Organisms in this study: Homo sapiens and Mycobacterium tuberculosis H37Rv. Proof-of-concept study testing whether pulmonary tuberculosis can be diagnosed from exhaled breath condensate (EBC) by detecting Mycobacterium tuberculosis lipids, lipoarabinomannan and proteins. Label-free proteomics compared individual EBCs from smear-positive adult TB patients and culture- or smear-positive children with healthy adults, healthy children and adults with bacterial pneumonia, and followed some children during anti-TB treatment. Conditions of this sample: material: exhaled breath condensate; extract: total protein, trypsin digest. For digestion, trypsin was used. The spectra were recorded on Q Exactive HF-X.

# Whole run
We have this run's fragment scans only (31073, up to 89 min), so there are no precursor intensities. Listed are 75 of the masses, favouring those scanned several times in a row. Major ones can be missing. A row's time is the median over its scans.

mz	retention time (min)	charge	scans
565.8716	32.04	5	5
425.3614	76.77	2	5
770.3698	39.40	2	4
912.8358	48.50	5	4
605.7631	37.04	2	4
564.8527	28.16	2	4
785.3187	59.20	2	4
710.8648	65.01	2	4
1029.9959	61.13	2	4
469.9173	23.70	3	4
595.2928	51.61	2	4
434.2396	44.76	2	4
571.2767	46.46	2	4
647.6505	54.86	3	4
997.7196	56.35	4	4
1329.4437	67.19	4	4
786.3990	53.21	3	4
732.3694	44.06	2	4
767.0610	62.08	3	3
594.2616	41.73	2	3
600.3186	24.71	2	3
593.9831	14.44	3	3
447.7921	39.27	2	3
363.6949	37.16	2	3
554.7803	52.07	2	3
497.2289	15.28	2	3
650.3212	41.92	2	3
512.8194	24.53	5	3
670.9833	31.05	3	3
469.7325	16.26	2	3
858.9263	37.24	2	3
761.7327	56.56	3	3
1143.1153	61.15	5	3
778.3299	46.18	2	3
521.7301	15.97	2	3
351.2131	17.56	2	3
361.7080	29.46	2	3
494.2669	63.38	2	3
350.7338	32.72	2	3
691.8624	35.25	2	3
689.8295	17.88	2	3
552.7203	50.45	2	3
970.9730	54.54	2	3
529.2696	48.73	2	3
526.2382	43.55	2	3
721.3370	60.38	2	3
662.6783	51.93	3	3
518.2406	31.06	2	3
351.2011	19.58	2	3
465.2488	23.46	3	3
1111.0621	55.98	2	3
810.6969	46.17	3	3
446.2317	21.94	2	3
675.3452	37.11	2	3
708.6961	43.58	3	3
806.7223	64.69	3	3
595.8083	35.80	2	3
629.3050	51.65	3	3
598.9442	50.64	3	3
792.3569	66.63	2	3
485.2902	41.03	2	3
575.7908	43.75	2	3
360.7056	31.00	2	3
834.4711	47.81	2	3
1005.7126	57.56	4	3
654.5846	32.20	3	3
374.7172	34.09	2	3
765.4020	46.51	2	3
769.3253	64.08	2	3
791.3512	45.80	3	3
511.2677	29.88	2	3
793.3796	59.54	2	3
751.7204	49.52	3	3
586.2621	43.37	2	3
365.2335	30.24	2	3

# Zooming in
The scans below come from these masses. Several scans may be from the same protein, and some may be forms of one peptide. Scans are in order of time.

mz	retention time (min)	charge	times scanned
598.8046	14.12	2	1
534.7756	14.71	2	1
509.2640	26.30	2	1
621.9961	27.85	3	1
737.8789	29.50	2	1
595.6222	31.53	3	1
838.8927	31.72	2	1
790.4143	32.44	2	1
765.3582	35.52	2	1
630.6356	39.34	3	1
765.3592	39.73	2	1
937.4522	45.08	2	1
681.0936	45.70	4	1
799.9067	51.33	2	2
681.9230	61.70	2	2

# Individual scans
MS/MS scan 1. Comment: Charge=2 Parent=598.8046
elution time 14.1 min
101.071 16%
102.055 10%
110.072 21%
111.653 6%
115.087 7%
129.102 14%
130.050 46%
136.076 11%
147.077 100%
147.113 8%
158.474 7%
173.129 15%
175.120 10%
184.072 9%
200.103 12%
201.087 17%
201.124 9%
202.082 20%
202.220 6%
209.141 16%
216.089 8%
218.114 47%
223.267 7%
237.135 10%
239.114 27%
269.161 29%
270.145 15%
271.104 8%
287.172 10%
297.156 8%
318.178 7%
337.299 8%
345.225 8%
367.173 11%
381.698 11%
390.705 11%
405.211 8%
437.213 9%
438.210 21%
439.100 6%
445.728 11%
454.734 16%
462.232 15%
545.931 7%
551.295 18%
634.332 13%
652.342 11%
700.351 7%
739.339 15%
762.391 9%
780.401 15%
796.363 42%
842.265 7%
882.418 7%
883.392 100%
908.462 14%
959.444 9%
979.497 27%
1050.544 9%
Ion assignments: 147.077 -> y1 +Q, 218.114 -> y2 +A, 239.114 -> b2 +TH, 367.173 -> b3 +Q, 438.210 -> b4 +A, 551.295 -> b5 +L, 652.342 -> b6 +T, 780.401 -> b7 +Q, 390.705 -> b7^2+, 908.462 -> b8 +Q, 454.734 -> b8^2+, 979.497 -> b9 +A, 1050.544 -> b10 +A, 130.050 -> y1-NH3, 200.103 -> y2-H2O, 201.087 -> y2-NH3, 634.332 -> b6-H2O, 762.391 -> b7-H2O, 381.698 -> b7-H2O^2+, 445.728 -> b8-H2O^2+, 101.071 -> Imm-Q, 110.072 -> Imm-H
Peptide candidates:
#1 THQALTQQAAQ - near certain, 99%
Source protein: PspA protein (pspA, P9WHP5, Mycobacterium tuberculosis)

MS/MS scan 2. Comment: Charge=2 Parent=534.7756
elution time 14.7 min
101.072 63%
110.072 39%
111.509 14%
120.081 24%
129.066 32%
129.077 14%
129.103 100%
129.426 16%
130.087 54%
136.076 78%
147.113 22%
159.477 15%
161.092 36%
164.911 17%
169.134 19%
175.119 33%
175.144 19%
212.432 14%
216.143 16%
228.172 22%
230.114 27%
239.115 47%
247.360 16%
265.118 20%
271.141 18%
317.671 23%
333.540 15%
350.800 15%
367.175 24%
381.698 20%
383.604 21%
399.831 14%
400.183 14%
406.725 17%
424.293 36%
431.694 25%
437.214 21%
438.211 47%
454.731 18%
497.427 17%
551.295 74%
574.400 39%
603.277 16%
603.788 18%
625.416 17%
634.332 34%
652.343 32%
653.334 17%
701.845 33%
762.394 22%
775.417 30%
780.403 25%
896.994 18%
Against scan 1, the neutral mass is about 128.06 Da lighter. Recurring here: that scan's b2, b3, b4, b5, b6, b7 and b8^2+.
Ion assignments: 161.092 -> y2 +AA, 239.115 -> b2 +TH, 367.175 -> b3 +Q, 438.211 -> b4 +A, 551.295 -> b5 +L, 652.343 -> b6 +T, 780.403 -> b7 +Q, 454.731 -> b8^2+ +Q, 271.141 -> y3-H2O, 400.183 -> y4-NH3, 634.332 -> b6-H2O, 317.671 -> b6-H2O^2+, 762.394 -> b7-H2O, 381.698 -> b7-H2O^2+, 101.072 -> Imm-Q, 110.072 -> Imm-H
Peptide candidates:
#1 THQALTQQAA - near certain, 99%
Source protein: PspA protein (pspA, P9WHP5, Mycobacterium tuberculosis)

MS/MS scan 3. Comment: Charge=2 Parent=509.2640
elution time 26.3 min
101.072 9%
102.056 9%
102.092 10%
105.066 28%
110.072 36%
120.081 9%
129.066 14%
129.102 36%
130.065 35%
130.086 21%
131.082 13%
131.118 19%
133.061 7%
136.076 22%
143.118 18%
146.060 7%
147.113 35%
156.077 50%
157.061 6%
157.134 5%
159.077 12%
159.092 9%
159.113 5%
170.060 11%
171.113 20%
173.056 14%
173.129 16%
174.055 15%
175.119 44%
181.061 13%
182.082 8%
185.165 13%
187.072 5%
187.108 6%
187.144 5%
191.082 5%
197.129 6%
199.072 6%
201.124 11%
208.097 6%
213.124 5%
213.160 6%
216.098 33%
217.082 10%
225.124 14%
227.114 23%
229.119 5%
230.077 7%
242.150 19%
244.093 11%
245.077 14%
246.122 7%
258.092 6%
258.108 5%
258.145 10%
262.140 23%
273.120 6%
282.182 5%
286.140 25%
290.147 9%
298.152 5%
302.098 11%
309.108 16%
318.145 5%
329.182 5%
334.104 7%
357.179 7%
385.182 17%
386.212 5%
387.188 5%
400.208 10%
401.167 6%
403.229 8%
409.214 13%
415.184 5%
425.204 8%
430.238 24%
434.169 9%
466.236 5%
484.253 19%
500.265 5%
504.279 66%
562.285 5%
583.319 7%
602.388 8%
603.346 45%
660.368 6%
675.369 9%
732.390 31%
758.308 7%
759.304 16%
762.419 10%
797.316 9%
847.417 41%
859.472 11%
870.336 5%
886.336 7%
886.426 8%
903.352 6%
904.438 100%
Ion assignments: 175.119 -> y1 +R, 290.147 -> y2 +D, 403.229 -> y3 +L, 504.279 -> y4 +T, 603.346 -> y5 +V, 732.390 -> y6 +E, 847.417 -> y7 +D, 904.438 -> y8 +G, 171.113 -> b2 +LG, 286.140 -> b3 +D, 415.184 -> b4 +E, 273.120 -> y2-NH3, 886.426 -> y8-H2O, 143.118 -> a2, 258.145 -> a3, 387.188 -> a4, 302.098 -> internal GDE, 401.167 -> internal GDEV, 102.056 -> Imm-E
Peptide candidates:
#1 LGDEVTLDR - near certain, 99%
Source protein: Putative amidase AmiA2 (amiA2, P9WQ99, Mycobacterium tuberculosis)

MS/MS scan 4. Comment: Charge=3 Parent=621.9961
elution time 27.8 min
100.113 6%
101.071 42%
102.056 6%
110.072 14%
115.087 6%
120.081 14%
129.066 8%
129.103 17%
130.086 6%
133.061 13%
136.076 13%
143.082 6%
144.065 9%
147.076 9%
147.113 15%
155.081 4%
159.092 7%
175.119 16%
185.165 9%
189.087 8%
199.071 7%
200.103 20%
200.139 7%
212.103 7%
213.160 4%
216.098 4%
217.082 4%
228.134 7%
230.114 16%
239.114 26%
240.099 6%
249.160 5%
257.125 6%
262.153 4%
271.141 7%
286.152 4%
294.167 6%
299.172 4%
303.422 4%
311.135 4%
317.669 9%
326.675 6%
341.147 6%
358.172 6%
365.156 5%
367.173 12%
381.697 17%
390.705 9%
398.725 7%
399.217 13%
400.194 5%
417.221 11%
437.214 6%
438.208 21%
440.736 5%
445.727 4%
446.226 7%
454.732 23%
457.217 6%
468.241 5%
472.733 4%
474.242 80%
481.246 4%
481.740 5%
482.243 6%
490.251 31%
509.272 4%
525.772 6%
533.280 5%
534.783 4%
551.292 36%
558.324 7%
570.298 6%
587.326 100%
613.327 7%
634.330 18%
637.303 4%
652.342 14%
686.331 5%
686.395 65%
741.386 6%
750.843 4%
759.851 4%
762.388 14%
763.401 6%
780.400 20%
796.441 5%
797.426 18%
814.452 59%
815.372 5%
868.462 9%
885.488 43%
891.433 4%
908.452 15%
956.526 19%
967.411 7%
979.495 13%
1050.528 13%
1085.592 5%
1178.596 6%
Against scan 1, the neutral mass is about 667.37 Da heavier. Recurring here: that scan's b5, b6, b7, b7^2+, b8, b8^2+, b9 and b10. Shifted by that mass: scan 1's y1 to 814.452 (y7 here), y2 to 885.488 (y8 here).
Ion assignments: 175.119 -> y1 +R, 417.221 -> y3 +NQ, 474.242 -> y4 +G, 587.326 -> y5 +I, 294.167 -> y5^2+, 686.395 -> y6 +V, 814.452 -> y7 +Q, 885.488 -> y8 +A, 956.526 -> y9 +A, 239.114 -> b2 +TH, 367.173 -> b3 +Q, 438.208 -> b4 +A, 551.292 -> b5 +L, 652.342 -> b6 +T, 326.675 -> b6^2+, 780.400 -> b7 +Q, 390.705 -> b7^2+, 908.452 -> b8 +Q, 454.732 -> b8^2+, 979.495 -> b9 +A, 490.251 -> b9^2+, 1050.528 -> b10 +A, 525.772 -> b10^2+, 1178.596 -> b11 +Q, 286.152 -> y2-NH3, 400.194 -> y3-NH3, 457.217 -> y4-NH3, 570.298 -> y5-NH3, 797.426 -> y7-NH3, 399.217 -> y7-NH3^2+, 868.462 -> y8-NH3, 533.280 -> b5-H2O, 634.330 -> b6-H2O, 317.669 -> b6-H2O^2+, 762.388 -> b7-H2O, 381.697 -> b7-H2O^2+, 891.433 -> b8-NH3, 445.727 -> b8-H2O^2+, 481.246 -> b9-H2O^2+, 481.740 -> b9-NH3^2+, 115.087 -> internal AA-CO, 143.082 -> internal AA, 185.165 -> internal VI-CO, 200.103 -> internal QA, 200.139 -> internal QV-CO, 212.103 -> internal TQ-H2O, 213.160 -> internal VI, 228.134 -> internal QV, 230.114 -> internal TQ, 257.125 -> internal QQ, 271.141 -> internal QAA, 299.172 -> internal AQV, 358.172 -> internal TQQ, 101.071 -> Imm-Q, 110.072 -> Imm-H, 482.243 -> b9-NH3^2+ isotope
Peptide candidates:
#1 THQALTQQAAQVIGNQR - near certain, 99%
Source protein: PspA protein (pspA, P9WHP5, Mycobacterium tuberculosis)

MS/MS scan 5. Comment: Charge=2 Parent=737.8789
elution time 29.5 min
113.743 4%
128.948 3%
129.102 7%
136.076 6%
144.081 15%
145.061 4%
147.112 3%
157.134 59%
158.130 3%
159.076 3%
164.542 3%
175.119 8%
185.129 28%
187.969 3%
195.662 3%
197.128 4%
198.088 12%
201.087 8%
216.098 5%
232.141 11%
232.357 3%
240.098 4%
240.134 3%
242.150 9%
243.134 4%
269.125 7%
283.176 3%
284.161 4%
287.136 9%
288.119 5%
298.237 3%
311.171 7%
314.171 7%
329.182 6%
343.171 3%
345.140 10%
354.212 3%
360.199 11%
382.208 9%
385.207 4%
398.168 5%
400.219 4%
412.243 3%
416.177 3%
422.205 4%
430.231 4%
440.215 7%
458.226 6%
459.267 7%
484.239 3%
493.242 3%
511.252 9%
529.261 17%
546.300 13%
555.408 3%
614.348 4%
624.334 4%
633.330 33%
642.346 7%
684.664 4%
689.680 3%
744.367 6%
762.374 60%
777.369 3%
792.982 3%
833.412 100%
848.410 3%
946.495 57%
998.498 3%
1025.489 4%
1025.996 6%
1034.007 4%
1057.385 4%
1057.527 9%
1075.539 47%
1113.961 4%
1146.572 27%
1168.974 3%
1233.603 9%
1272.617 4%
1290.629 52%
Ion assignments: 175.119 -> y1 +R, 232.141 -> y2 +G, 360.199 -> y3 +Q, 459.267 -> y4 +V, 546.300 -> y5 +S, 633.330 -> y6 +S, 762.374 -> y7 +E, 833.412 -> y8 +A, 946.495 -> y9 +L, 1075.539 -> y10 +E, 1146.572 -> y11 +A, 1233.603 -> y12 +S, 1290.629 -> y13 +G, 185.129 -> b2 +AI, 242.150 -> b3 +G, 329.182 -> b4 +S, 400.219 -> b5 +A, 529.261 -> b6 +E, 642.346 -> b7 +L, 343.171 -> y3-NH3, 744.367 -> y7-H2O, 1057.527 -> y10-H2O, 1272.617 -> y13-H2O, 311.171 -> b4-H2O, 382.208 -> b5-H2O, 511.252 -> b6-H2O, 624.334 -> b7-H2O, 157.134 -> a2, 614.348 -> a7, 145.061 -> internal GS, 159.076 -> internal SA, 198.088 -> internal GSA-H2O, 201.087 -> internal AE, 216.098 -> internal GSA, 243.134 -> internal EL, 288.119 -> internal SAE, 314.171 -> internal AEL, 345.140 -> internal GSAE, 385.207 -> internal AELA
Peptide candidates:
#1 AIGSAELAESSVQGR - near certain, 99%
Source protein: PspA protein (pspA, P9WHP5, Mycobacterium tuberculosis)

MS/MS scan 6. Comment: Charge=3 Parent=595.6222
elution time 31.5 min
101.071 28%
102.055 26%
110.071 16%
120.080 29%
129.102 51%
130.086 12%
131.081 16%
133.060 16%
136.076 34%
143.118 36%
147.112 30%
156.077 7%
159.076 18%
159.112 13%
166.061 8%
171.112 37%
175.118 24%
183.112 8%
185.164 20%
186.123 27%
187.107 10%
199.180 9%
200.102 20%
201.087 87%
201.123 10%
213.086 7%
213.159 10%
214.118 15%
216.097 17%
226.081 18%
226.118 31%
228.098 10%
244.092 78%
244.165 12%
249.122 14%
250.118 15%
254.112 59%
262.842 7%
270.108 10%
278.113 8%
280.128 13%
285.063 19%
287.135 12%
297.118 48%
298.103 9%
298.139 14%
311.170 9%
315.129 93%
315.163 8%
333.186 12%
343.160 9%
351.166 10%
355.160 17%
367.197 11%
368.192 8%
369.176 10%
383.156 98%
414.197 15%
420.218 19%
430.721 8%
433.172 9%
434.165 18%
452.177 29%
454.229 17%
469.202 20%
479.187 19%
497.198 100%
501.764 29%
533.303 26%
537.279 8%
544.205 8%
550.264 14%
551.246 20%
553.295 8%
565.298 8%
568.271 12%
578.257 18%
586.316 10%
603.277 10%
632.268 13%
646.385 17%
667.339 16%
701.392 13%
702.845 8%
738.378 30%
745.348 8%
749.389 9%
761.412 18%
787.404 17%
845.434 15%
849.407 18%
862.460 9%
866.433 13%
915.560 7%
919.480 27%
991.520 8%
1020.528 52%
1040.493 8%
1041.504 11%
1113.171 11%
Ion assignments: 147.112 -> y1 +K, 367.197 -> y3 +GY, 454.229 -> y4 +S, 553.295 -> y5 +V, 667.339 -> y6 +N, 738.378 -> y7 +A, 866.433 -> y8 +Q, 1040.493 -> y10 +SS, 200.102 -> b2 +AQ, 632.268 -> b6, 745.348 -> b7 +L, 129.102 -> y1-H2O, 130.086 -> y1-NH3, 849.407 -> y8-NH3, 544.205 -> b5-NH3, 568.271 -> b6-CH4SO, 101.071 -> Imm-Q, 136.076 -> Imm-Y, 1041.504 -> y10 isotope
Peptide candidates:
#1 AQVM[Oxidation]DALSSQANVSGYK - very likely, 90%
Source protein: NAD(P) transhydrogenase subunit alpha part 1 (pntAa, P96832, Mycobacterium tuberculosis)
Further peaks fit a co-eluting peptide: VATGTDLLSGTR (2+), giving 171.112 -> b2, 175.118 -> y1, 333.186 -> y3, 420.218 -> y4, 533.303 -> y5, 646.385 -> y6, 761.412 -> y7, 862.460 -> y8, 919.480 -> y9, 1020.528 -> y10

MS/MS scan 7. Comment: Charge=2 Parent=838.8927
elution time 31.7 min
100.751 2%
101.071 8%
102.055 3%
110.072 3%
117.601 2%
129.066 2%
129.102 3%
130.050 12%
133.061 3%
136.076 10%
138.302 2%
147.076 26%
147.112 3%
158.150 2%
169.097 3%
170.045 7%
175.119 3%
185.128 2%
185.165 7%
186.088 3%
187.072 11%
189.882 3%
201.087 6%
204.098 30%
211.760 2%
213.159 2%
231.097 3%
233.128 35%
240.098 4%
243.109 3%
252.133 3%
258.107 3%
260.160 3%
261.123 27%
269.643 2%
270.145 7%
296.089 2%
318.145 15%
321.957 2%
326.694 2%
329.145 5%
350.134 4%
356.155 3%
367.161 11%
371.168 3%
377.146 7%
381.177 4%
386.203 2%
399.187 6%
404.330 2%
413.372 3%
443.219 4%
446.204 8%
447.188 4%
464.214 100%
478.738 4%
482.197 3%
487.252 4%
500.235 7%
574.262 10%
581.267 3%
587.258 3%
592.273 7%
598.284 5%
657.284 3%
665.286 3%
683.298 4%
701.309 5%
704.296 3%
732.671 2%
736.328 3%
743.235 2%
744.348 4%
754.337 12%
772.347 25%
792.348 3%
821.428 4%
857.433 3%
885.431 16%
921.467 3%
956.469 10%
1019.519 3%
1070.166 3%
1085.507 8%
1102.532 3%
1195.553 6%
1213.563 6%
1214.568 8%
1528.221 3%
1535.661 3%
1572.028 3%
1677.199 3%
Ion assignments: 147.076 -> y1 +Q, 204.098 -> y2 +G, 367.161 -> y3 +Y, 464.214 -> y4 +P, 592.273 -> y5 +Q, 792.348 -> y7 +AE, 169.097 -> b2 +PA, 270.145 -> b3 +T, 399.187 -> b4 +E, 500.235 -> b5 +T, 701.309 -> b8 +SGG, 772.347 -> b9 +A, 885.431 -> b10 +I, 956.469 -> b11 +A, 1085.507 -> b12 +E, 1213.563 -> b13 +Q, 129.066 -> y1-H2O, 130.050 -> y1-NH3, 186.088 -> y2-H2O, 187.072 -> y2-NH3, 350.134 -> y3-NH3, 446.204 -> y4-H2O, 447.188 -> y4-NH3, 252.133 -> b3-H2O, 381.177 -> b4-H2O, 683.298 -> b8-H2O, 754.337 -> b9-H2O, 1195.553 -> b13-H2O, 744.348 -> a9, 857.433 -> a10, 185.128 -> internal AI, 201.087 -> internal AE, 231.097 -> internal TE, 233.128 -> internal PY-CO, 240.098 -> internal EQ-H2O, 258.107 -> internal EQ, 261.123 -> internal PY, 318.145 -> internal PYG, 329.145 -> internal AEQ, 101.071 -> Imm-Q, 102.055 -> Imm-E, 136.076 -> Imm-Y, 1214.568 -> b13 isotope
Peptide candidates:
#1 PATETSGGAIAEQPYGQ - near certain, 99%
Source protein: PspA protein (pspA, P9WHP5, Mycobacterium tuberculosis)

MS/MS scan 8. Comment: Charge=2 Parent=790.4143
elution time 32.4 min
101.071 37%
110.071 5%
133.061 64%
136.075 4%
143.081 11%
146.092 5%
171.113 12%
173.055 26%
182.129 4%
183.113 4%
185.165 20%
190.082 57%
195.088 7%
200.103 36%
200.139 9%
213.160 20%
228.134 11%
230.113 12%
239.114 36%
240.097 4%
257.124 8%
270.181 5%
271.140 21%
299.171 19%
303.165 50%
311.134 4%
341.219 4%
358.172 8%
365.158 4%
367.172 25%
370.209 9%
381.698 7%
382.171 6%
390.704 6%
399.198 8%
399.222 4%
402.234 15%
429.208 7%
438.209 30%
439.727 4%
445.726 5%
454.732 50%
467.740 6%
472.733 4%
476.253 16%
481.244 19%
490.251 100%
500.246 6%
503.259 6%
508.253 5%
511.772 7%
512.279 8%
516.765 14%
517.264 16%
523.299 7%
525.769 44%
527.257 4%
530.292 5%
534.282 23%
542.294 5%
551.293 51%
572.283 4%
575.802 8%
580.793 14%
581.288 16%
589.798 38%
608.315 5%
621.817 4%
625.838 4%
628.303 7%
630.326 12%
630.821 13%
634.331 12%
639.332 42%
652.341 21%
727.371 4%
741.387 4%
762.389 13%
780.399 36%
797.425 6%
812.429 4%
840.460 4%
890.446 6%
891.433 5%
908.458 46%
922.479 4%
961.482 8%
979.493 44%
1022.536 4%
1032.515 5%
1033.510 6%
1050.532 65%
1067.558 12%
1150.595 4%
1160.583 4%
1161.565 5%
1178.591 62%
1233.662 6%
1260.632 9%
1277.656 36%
Against scan 4, this peptide measures about 284.15 Da lighter. The peaks in common include scan 4's b7^2+, b8, b8^2+, b9, b9^2+, b10, b10^2+ and b11. Moved by the same mass: that scan's y5 to 303.165 (y3 here), y6 to 402.234 (y4 here), y7 to 530.292 (y5 here).
Ion assignments: 133.061 -> y1 +N, 190.082 -> y2 +G, 303.165 -> y3 +I, 402.234 -> y4 +V, 530.292 -> y5 +Q, 239.114 -> b2 +TH, 367.172 -> b3 +Q, 438.209 -> b4 +A, 551.293 -> b5 +L, 652.341 -> b6 +T, 780.399 -> b7 +Q, 390.704 -> b7^2+, 908.458 -> b8 +Q, 454.732 -> b8^2+, 979.493 -> b9 +A, 490.251 -> b9^2+, 1050.532 -> b10 +A, 525.769 -> b10^2+, 1178.591 -> b11 +Q, 589.798 -> b11^2+, 1277.656 -> b12 +V, 639.332 -> b12^2+, 173.055 -> y2-NH3, 634.331 -> b6-H2O, 762.389 -> b7-H2O, 381.698 -> b7-H2O^2+, 890.446 -> b8-H2O, 891.433 -> b8-NH3, 445.726 -> b8-H2O^2+, 961.482 -> b9-H2O, 481.244 -> b9-H2O^2+, 1032.515 -> b10-H2O, 1033.510 -> b10-NH3, 516.765 -> b10-H2O^2+, 1160.583 -> b11-H2O, 1161.565 -> b11-NH3, 580.793 -> b11-H2O^2+, 581.288 -> b11-NH3^2+, 1260.632 -> b12-NH3, 630.326 -> b12-H2O^2+, 630.821 -> b12-NH3^2+, 523.299 -> a5, 1022.536 -> a10, 1150.595 -> a11, 143.081 -> internal AA, 171.113 -> internal IG, 185.165 -> internal VI-CO, 200.103 -> internal QA, 200.139 -> internal QV-CO, 213.160 -> internal VI, 228.134 -> internal QV, 230.113 -> internal TQ, 257.124 -> internal QQ, 270.181 -> internal VIG, 271.140 -> internal QAA, 299.171 -> internal AQV, 341.219 -> internal QVI, 358.172 -> internal TQQ, 370.209 -> internal AAQV, 399.198 -> internal QQAA, 429.208 -> internal TQQA, 101.071 -> Imm-Q, 110.071 -> Imm-H, 517.264 -> b10-H2O^2+ isotope
Peptide candidates:
#1 THQALTQQAAQVIGN - near certain, 99%
Source protein: PspA protein (pspA, P9WHP5, Mycobacterium tuberculosis)

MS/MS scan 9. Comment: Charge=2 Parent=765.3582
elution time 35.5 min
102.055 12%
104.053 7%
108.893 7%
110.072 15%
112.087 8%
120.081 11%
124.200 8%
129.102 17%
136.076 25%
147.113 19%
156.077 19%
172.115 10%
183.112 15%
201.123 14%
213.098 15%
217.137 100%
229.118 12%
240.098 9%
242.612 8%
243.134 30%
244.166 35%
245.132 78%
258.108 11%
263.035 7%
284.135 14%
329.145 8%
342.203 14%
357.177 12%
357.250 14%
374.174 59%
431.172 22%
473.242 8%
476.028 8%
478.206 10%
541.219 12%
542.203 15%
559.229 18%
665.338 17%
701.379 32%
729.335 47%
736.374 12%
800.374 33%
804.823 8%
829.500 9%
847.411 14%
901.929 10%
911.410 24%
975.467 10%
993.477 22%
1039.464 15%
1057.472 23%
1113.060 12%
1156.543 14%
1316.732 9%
Ion assignments: 156.077 -> y1 +H, 213.098 -> y2 +G, 284.135 -> y3 +A, 431.172 -> y4 +M[Oxidation], 559.229 -> y5 +Q, 729.335 -> y7 +GI, 800.374 -> y8 +A, 1057.472 -> y10 +EQ, 1156.543 -> y11 +V, 245.132 -> b2 +ML, 374.174 -> b3 +E, 473.242 -> b4 +V, 542.203 -> y5-NH3, 665.338 -> y7-CH4SO, 736.374 -> y8-CH4SO, 911.410 -> y9-NH3, 993.477 -> y10-CH4SO, 1039.464 -> y10-H2O, 217.137 -> a2, 201.123 -> internal EV-CO, 229.118 -> internal EV, 240.098 -> internal EQ-H2O, 243.134 -> internal LE, 258.108 -> internal EQ, 329.145 -> internal EQA, 342.203 -> internal LEV, 357.177 -> internal VEQ, 102.055 -> Imm-E, 104.053 -> Imm-M, 110.072 -> Imm-H
Peptide candidates:
#1 MLEVEQAGIQM[Oxidation]AGH - near certain, 99%
Source protein: PspA protein (pspA, P9WHP5, Mycobacterium tuberculosis)

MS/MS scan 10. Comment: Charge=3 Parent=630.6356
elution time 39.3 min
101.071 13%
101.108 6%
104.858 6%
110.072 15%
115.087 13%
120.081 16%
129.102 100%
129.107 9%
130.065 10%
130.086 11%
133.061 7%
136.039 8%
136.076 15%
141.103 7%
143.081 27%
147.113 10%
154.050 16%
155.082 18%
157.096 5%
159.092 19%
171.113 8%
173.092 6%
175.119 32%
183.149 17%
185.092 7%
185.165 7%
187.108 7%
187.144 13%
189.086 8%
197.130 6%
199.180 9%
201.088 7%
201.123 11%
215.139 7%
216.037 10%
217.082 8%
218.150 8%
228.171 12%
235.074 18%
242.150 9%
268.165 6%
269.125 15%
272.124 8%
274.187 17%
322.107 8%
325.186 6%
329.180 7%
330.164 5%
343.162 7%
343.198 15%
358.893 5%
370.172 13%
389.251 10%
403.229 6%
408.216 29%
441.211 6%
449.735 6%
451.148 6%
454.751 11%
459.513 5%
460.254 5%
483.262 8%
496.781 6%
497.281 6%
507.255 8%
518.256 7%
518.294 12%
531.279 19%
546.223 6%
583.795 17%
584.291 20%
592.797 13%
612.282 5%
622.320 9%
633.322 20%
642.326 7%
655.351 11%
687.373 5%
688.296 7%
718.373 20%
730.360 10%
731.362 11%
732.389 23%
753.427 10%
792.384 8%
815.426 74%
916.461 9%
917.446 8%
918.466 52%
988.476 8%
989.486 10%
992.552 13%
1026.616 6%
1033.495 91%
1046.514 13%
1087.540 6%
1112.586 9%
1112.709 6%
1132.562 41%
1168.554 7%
Ion assignments: 175.119 -> y1 +R, 274.187 -> y2 +V, 403.229 -> y3 +E, 518.256 -> y4 +D, 718.373 -> y6 +SL, 815.426 -> y7 +P, 408.216 -> y7^2+, 1087.540 -> y10 +GNT, 592.797 -> y11^2+ +P, 235.074 -> b2 +SM[Oxidation], 322.107 -> b3 +S, 451.148 -> b4 +E, 449.735 -> y8-H2O^2+, 583.795 -> y11-H2O^2+, 584.291 -> y11-NH3^2+, 546.223 -> b5-H2O, 688.296 -> b7-H2O, 269.125 -> internal PGN, 330.164 -> internal SEL, 370.172 -> internal PGNT
Peptide candidates:
#1 SM[Oxidation]SELAAPGNTPSLDEVR - near certain, 99%
Source protein: PspA protein (pspA, P9WHP5, Mycobacterium tuberculosis)
Further peaks fit a co-eluting peptide: KVDWVDEITR (2+), giving 228.171 -> b2, 343.198 -> b3, 389.251 -> y3, 518.294 -> y4, 633.322 -> y5, 732.389 -> y6, 918.466 -> y7, 1033.495 -> y8, 1132.562 -> y9

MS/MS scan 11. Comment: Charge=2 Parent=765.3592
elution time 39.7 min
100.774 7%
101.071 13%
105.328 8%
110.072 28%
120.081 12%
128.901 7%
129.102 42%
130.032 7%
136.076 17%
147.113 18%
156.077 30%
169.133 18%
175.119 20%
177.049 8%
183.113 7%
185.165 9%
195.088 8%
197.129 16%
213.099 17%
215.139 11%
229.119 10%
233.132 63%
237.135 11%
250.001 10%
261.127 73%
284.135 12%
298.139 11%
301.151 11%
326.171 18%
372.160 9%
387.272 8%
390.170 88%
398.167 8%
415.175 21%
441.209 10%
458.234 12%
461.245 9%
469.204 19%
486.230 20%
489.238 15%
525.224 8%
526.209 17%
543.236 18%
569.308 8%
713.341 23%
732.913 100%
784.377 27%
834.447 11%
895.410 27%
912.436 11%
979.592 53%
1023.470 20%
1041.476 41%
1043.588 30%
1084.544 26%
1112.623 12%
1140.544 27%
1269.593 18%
Same precursor as scan 9, but 4 min later. A modification may sit on another residue here, which would move the fragments between the two sites. Shared peaks include scan 9's y1, y2 and y3.
Ion assignments: 156.077 -> y1 +H, 213.099 -> y2 +G, 284.135 -> y3 +A, 415.175 -> y4 +M, 543.236 -> y5 +Q, 713.341 -> y7 +GI, 784.377 -> y8 +A, 912.436 -> y9 +Q, 1041.476 -> y10 +E, 1140.544 -> y11 +V, 1269.593 -> y12 +E, 261.127 -> b2 +M[Oxidation]L, 390.170 -> b3 +E, 489.238 -> b4 +V, 195.088 -> y2-H2O, 526.209 -> y5-NH3, 895.410 -> y9-NH3, 1023.470 -> y10-H2O, 197.129 -> b2-CH4SO, 326.171 -> b3-CH4SO, 372.160 -> b3-H2O, 233.132 -> a2, 461.245 -> a4, 229.119 -> internal EV, 101.071 -> Imm-Q, 110.072 -> Imm-H
Peptide candidates:
#1 M[Oxidation]LEVEQAGIQMAGH - near certain, 99%
Source protein: PspA protein (pspA, P9WHP5, Mycobacterium tuberculosis)

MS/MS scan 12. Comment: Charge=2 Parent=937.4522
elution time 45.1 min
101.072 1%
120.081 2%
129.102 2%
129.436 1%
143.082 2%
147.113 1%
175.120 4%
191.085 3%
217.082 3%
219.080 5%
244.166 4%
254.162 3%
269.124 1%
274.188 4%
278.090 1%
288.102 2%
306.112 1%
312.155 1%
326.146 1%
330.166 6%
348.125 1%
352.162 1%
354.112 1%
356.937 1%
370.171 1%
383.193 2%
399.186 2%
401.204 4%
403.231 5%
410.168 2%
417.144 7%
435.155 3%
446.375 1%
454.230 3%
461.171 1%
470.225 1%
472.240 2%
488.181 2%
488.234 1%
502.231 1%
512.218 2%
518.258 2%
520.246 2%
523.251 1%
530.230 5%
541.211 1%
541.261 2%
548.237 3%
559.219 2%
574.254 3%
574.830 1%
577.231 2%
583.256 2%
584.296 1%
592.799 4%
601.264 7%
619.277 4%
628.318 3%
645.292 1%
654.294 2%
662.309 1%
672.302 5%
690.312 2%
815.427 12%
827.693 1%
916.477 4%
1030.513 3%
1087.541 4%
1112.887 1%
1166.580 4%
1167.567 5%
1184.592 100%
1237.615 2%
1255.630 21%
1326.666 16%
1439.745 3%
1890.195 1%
Against scan 10, this peptide measures about 16.00 Da lighter. Shared peaks include that scan's y1, y2, y3, y4, y7, y10 and y11^2+. Shifted by that mass: that scan's b2 to 219.080, b3 to 306.112, b4 to 435.155.
Ion assignments: 175.120 -> y1 +R, 274.188 -> y2 +V, 403.231 -> y3 +E, 518.258 -> y4 +D, 815.427 -> y7 +PSL, 916.477 -> y8 +T, 1030.513 -> y9 +N, 1087.541 -> y10 +G, 1184.592 -> y11 +P, 592.799 -> y11^2+, 1255.630 -> y12 +A, 628.318 -> y12^2+, 1326.666 -> y13 +A, 1439.745 -> y14 +L, 219.080 -> b2 +SM, 306.112 -> b3 +S, 435.155 -> b4 +E, 548.237 -> b5 +L, 619.277 -> b6 +A, 690.312 -> b7 +A, 1166.580 -> y11-H2O, 1167.567 -> y11-NH3, 1237.615 -> y12-H2O, 288.102 -> b3-H2O, 417.144 -> b4-H2O, 530.230 -> b5-H2O, 601.264 -> b6-H2O, 672.302 -> b7-H2O, 191.085 -> a2, 520.246 -> a5, 143.082 -> internal AA, 217.082 -> internal SE, 269.124 -> internal PGN, 312.155 -> internal SEL-H2O, 330.166 -> internal SEL, 348.125 -> internal MSE, 370.171 -> internal PGNT, 401.204 -> internal SELA
Peptide candidates:
#1 SMSELAAPGNTPSLDEVR - near certain, 99%
Source protein: PspA protein (pspA, P9WHP5, Mycobacterium tuberculosis)

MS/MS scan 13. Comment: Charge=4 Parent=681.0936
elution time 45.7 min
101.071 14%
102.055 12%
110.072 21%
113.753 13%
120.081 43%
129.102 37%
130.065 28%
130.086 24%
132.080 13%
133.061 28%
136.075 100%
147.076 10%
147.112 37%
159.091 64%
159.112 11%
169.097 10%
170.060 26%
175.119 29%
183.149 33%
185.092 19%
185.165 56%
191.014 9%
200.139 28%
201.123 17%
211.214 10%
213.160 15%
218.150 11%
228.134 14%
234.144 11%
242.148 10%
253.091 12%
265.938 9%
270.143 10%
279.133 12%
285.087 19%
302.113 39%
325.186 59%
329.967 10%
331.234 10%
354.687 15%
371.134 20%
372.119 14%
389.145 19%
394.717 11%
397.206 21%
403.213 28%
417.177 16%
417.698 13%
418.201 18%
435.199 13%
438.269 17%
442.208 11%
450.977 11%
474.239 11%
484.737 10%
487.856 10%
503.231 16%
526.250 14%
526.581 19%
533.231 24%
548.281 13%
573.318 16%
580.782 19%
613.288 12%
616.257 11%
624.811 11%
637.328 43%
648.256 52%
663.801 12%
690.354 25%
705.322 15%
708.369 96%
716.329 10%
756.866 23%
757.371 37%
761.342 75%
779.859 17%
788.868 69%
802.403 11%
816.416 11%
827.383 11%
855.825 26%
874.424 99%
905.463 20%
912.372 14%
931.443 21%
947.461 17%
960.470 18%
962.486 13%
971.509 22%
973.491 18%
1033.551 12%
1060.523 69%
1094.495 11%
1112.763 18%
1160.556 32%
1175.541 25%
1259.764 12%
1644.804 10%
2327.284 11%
Ion assignments: 147.112 -> y1 +K, 234.144 -> y2 +S, 397.206 -> y3 +Y, 1160.556 -> y10, 580.782 -> y10^2+, 788.868 -> y14^2+, 526.250 -> y14^3+, 253.091 -> b2 +HD, 637.328 -> b6, 708.369 -> b7 +A, 354.687 -> b7^2+, 403.213 -> b8^2+ +P, 573.318 -> b11^2+ +LNL, 129.102 -> y1-H2O, 130.086 -> y1-NH3, 756.866 -> y14-CH4SO^2+, 779.859 -> y14-H2O^2+, 435.199 -> b4-H2O, 548.281 -> b5-H2O, 690.354 -> b7-H2O, 270.143 -> internal PAT, 325.186 -> internal PLN, 417.177 -> internal PATM[Oxidation], 438.269 -> internal PLNL, 102.055 -> Imm-E, 110.072 -> Imm-H, 136.075 -> Imm-Y, 526.581 -> y14^3+ isotope, 757.371 -> y14-CH4SO^2+ isotope
Peptide candidates:
#1 HDVTIAAPLNLPATM[Oxidation]PEHASELYSK - very likely, 90%
Source protein: NAD(P) transhydrogenase subunit alpha part 1 (pntAa, P96832, Mycobacterium tuberculosis)

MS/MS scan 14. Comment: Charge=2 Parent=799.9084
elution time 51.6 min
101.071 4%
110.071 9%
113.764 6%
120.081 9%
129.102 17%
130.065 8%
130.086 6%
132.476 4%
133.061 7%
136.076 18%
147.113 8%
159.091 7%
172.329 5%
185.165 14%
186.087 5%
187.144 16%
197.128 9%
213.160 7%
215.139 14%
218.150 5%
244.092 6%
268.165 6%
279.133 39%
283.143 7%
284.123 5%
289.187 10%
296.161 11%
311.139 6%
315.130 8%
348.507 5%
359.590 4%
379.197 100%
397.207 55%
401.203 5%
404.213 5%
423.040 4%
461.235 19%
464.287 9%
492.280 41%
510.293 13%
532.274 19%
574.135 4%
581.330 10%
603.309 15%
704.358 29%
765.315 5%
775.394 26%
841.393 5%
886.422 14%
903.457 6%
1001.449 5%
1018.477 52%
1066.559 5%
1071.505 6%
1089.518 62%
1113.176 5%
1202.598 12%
Ion assignments: 147.113 -> y1 +K, 218.150 -> y2 +A, 289.187 -> y3 +A, 404.213 -> y4 +D, 461.235 -> y5 +G, 532.274 -> y6 +A, 603.309 -> y7 +A, 704.358 -> y8 +T, 775.394 -> y9 +A, 903.457 -> y10 +Q, 1018.477 -> y11 +D, 1089.518 -> y12 +A, 1202.598 -> y13 +L, 296.161 -> b3 +[Gln->pyro-Glu]-QAL, 397.207 -> b4 +T, 510.293 -> b5 +L, 581.330 -> b6 +A, 129.102 -> y1-H2O, 130.086 -> y1-NH3, 886.422 -> y10-NH3, 1001.449 -> y11-NH3, 1071.505 -> y12-H2O, 279.133 -> b3-NH3, 379.197 -> b4-H2O, 492.280 -> b5-H2O, 268.165 -> a3, 187.144 -> internal LT-CO, 197.128 -> internal LT-H2O, 215.139 -> internal LT, 244.092 -> internal DQ, 315.130 -> internal ADQ, 401.203 -> internal TLAD, 101.071 -> Imm-Q
Peptide candidates:
#1 [Gln->pyro-Glu]-QALTLADQATAAGDAAK - near certain, 99%
Source protein: PspA protein (pspA, P9WHP5, Mycobacterium tuberculosis)

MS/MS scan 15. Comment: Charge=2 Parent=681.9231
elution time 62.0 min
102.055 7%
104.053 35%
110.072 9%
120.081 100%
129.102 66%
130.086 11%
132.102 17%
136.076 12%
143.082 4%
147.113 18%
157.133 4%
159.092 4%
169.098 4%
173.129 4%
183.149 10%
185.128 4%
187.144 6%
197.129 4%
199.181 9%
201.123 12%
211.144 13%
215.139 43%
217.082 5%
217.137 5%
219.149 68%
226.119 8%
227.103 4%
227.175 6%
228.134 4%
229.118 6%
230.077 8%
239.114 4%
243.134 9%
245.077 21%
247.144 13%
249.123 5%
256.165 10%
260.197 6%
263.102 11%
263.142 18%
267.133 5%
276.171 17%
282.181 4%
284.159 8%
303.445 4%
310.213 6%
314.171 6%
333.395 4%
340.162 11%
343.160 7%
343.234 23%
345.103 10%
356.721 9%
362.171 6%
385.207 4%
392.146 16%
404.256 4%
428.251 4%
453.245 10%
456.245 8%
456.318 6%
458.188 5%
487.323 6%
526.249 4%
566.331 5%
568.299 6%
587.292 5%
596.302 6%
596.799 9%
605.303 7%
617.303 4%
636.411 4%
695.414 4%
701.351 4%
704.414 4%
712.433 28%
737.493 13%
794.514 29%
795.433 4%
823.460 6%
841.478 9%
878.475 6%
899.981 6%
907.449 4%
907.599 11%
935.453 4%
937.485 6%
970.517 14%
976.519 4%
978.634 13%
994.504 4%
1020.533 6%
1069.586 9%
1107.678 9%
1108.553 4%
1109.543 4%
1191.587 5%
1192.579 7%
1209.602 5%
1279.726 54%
Ion assignments: 147.113 -> y1 +K, 343.234 -> y3 +PV, 456.318 -> y4 +L, 737.493 -> y7 +PIA, 794.514 -> y8 +G, 907.599 -> y9 +L, 978.634 -> y10 +A, 1107.678 -> y11 +E, 143.082 -> b2 +AA, 256.165 -> b3 +I, 385.207 -> b4 +E, 456.245 -> b5 +A, 129.102 -> y1-H2O, 130.086 -> y1-NH3, 428.251 -> a5, 102.055 -> Imm-E
Peptide candidates:
#1 AAIEALGPIALPVK - very likely, 90%
Source protein: Large ribosomal subunit protein bL9 (rplI, P9WH79, Mycobacterium tuberculosis)
Further peaks fit a co-eluting peptide: VFDEFKPLVEEPQNLIK (3+), giving 247.144 -> b2, 260.197 -> y2, 362.171 -> b3, 487.323 -> y4, 712.433 -> y6, 841.478 -> y7, 970.517 -> y8, 976.519 -> b8, 1069.586 -> y9, 1279.726 -> y11

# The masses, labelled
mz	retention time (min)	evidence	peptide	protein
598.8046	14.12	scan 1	THQALTQQAAQ	pspA
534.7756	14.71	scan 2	THQALTQQAA	pspA
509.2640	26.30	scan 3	LGDEVTLDR	amiA2
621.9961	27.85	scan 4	THQALTQQAAQVIGNQR	pspA
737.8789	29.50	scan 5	AIGSAELAESSVQGR	pspA
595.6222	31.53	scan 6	AQVM[Oxidation]DALSSQANVSGYK	pntAa
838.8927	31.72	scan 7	PATETSGGAIAEQPYGQ	pspA
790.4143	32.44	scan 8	THQALTQQAAQVIGN	pspA
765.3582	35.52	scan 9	MLEVEQAGIQM[Oxidation]AGH	pspA
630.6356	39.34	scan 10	SM[Oxidation]SELAAPGNTPSLDEVR	pspA
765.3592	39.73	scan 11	M[Oxidation]LEVEQAGIQMAGH	pspA
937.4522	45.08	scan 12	SMSELAAPGNTPSLDEVR	pspA
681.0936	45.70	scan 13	HDVTIAAPLNLPATM[Oxidation]PEHASELYSK	pntAa
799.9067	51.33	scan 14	[Gln->pyro-Glu]-QALTLADQATAAGDAAK	pspA
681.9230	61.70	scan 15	AAIEALGPIALPVK	rplI

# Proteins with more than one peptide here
- Scans 1, 2, 4, 5, 7, 8, 9, 10, 11, 12 and 14: 9 peptides of PspA protein (pspA, P9WHP5, Mycobacterium tuberculosis). These scans cover residues 40-56, 78-94, 173-190, 200-228 and 254-270 of its 270 residues.
- Scans 6 and 13: 2 peptides of NAD(P) transhydrogenase subunit alpha part 1 (pntAa, P96832, Mycobacterium tuberculosis). These scans cover residues 129-145 and 307-331 of its 366 residues.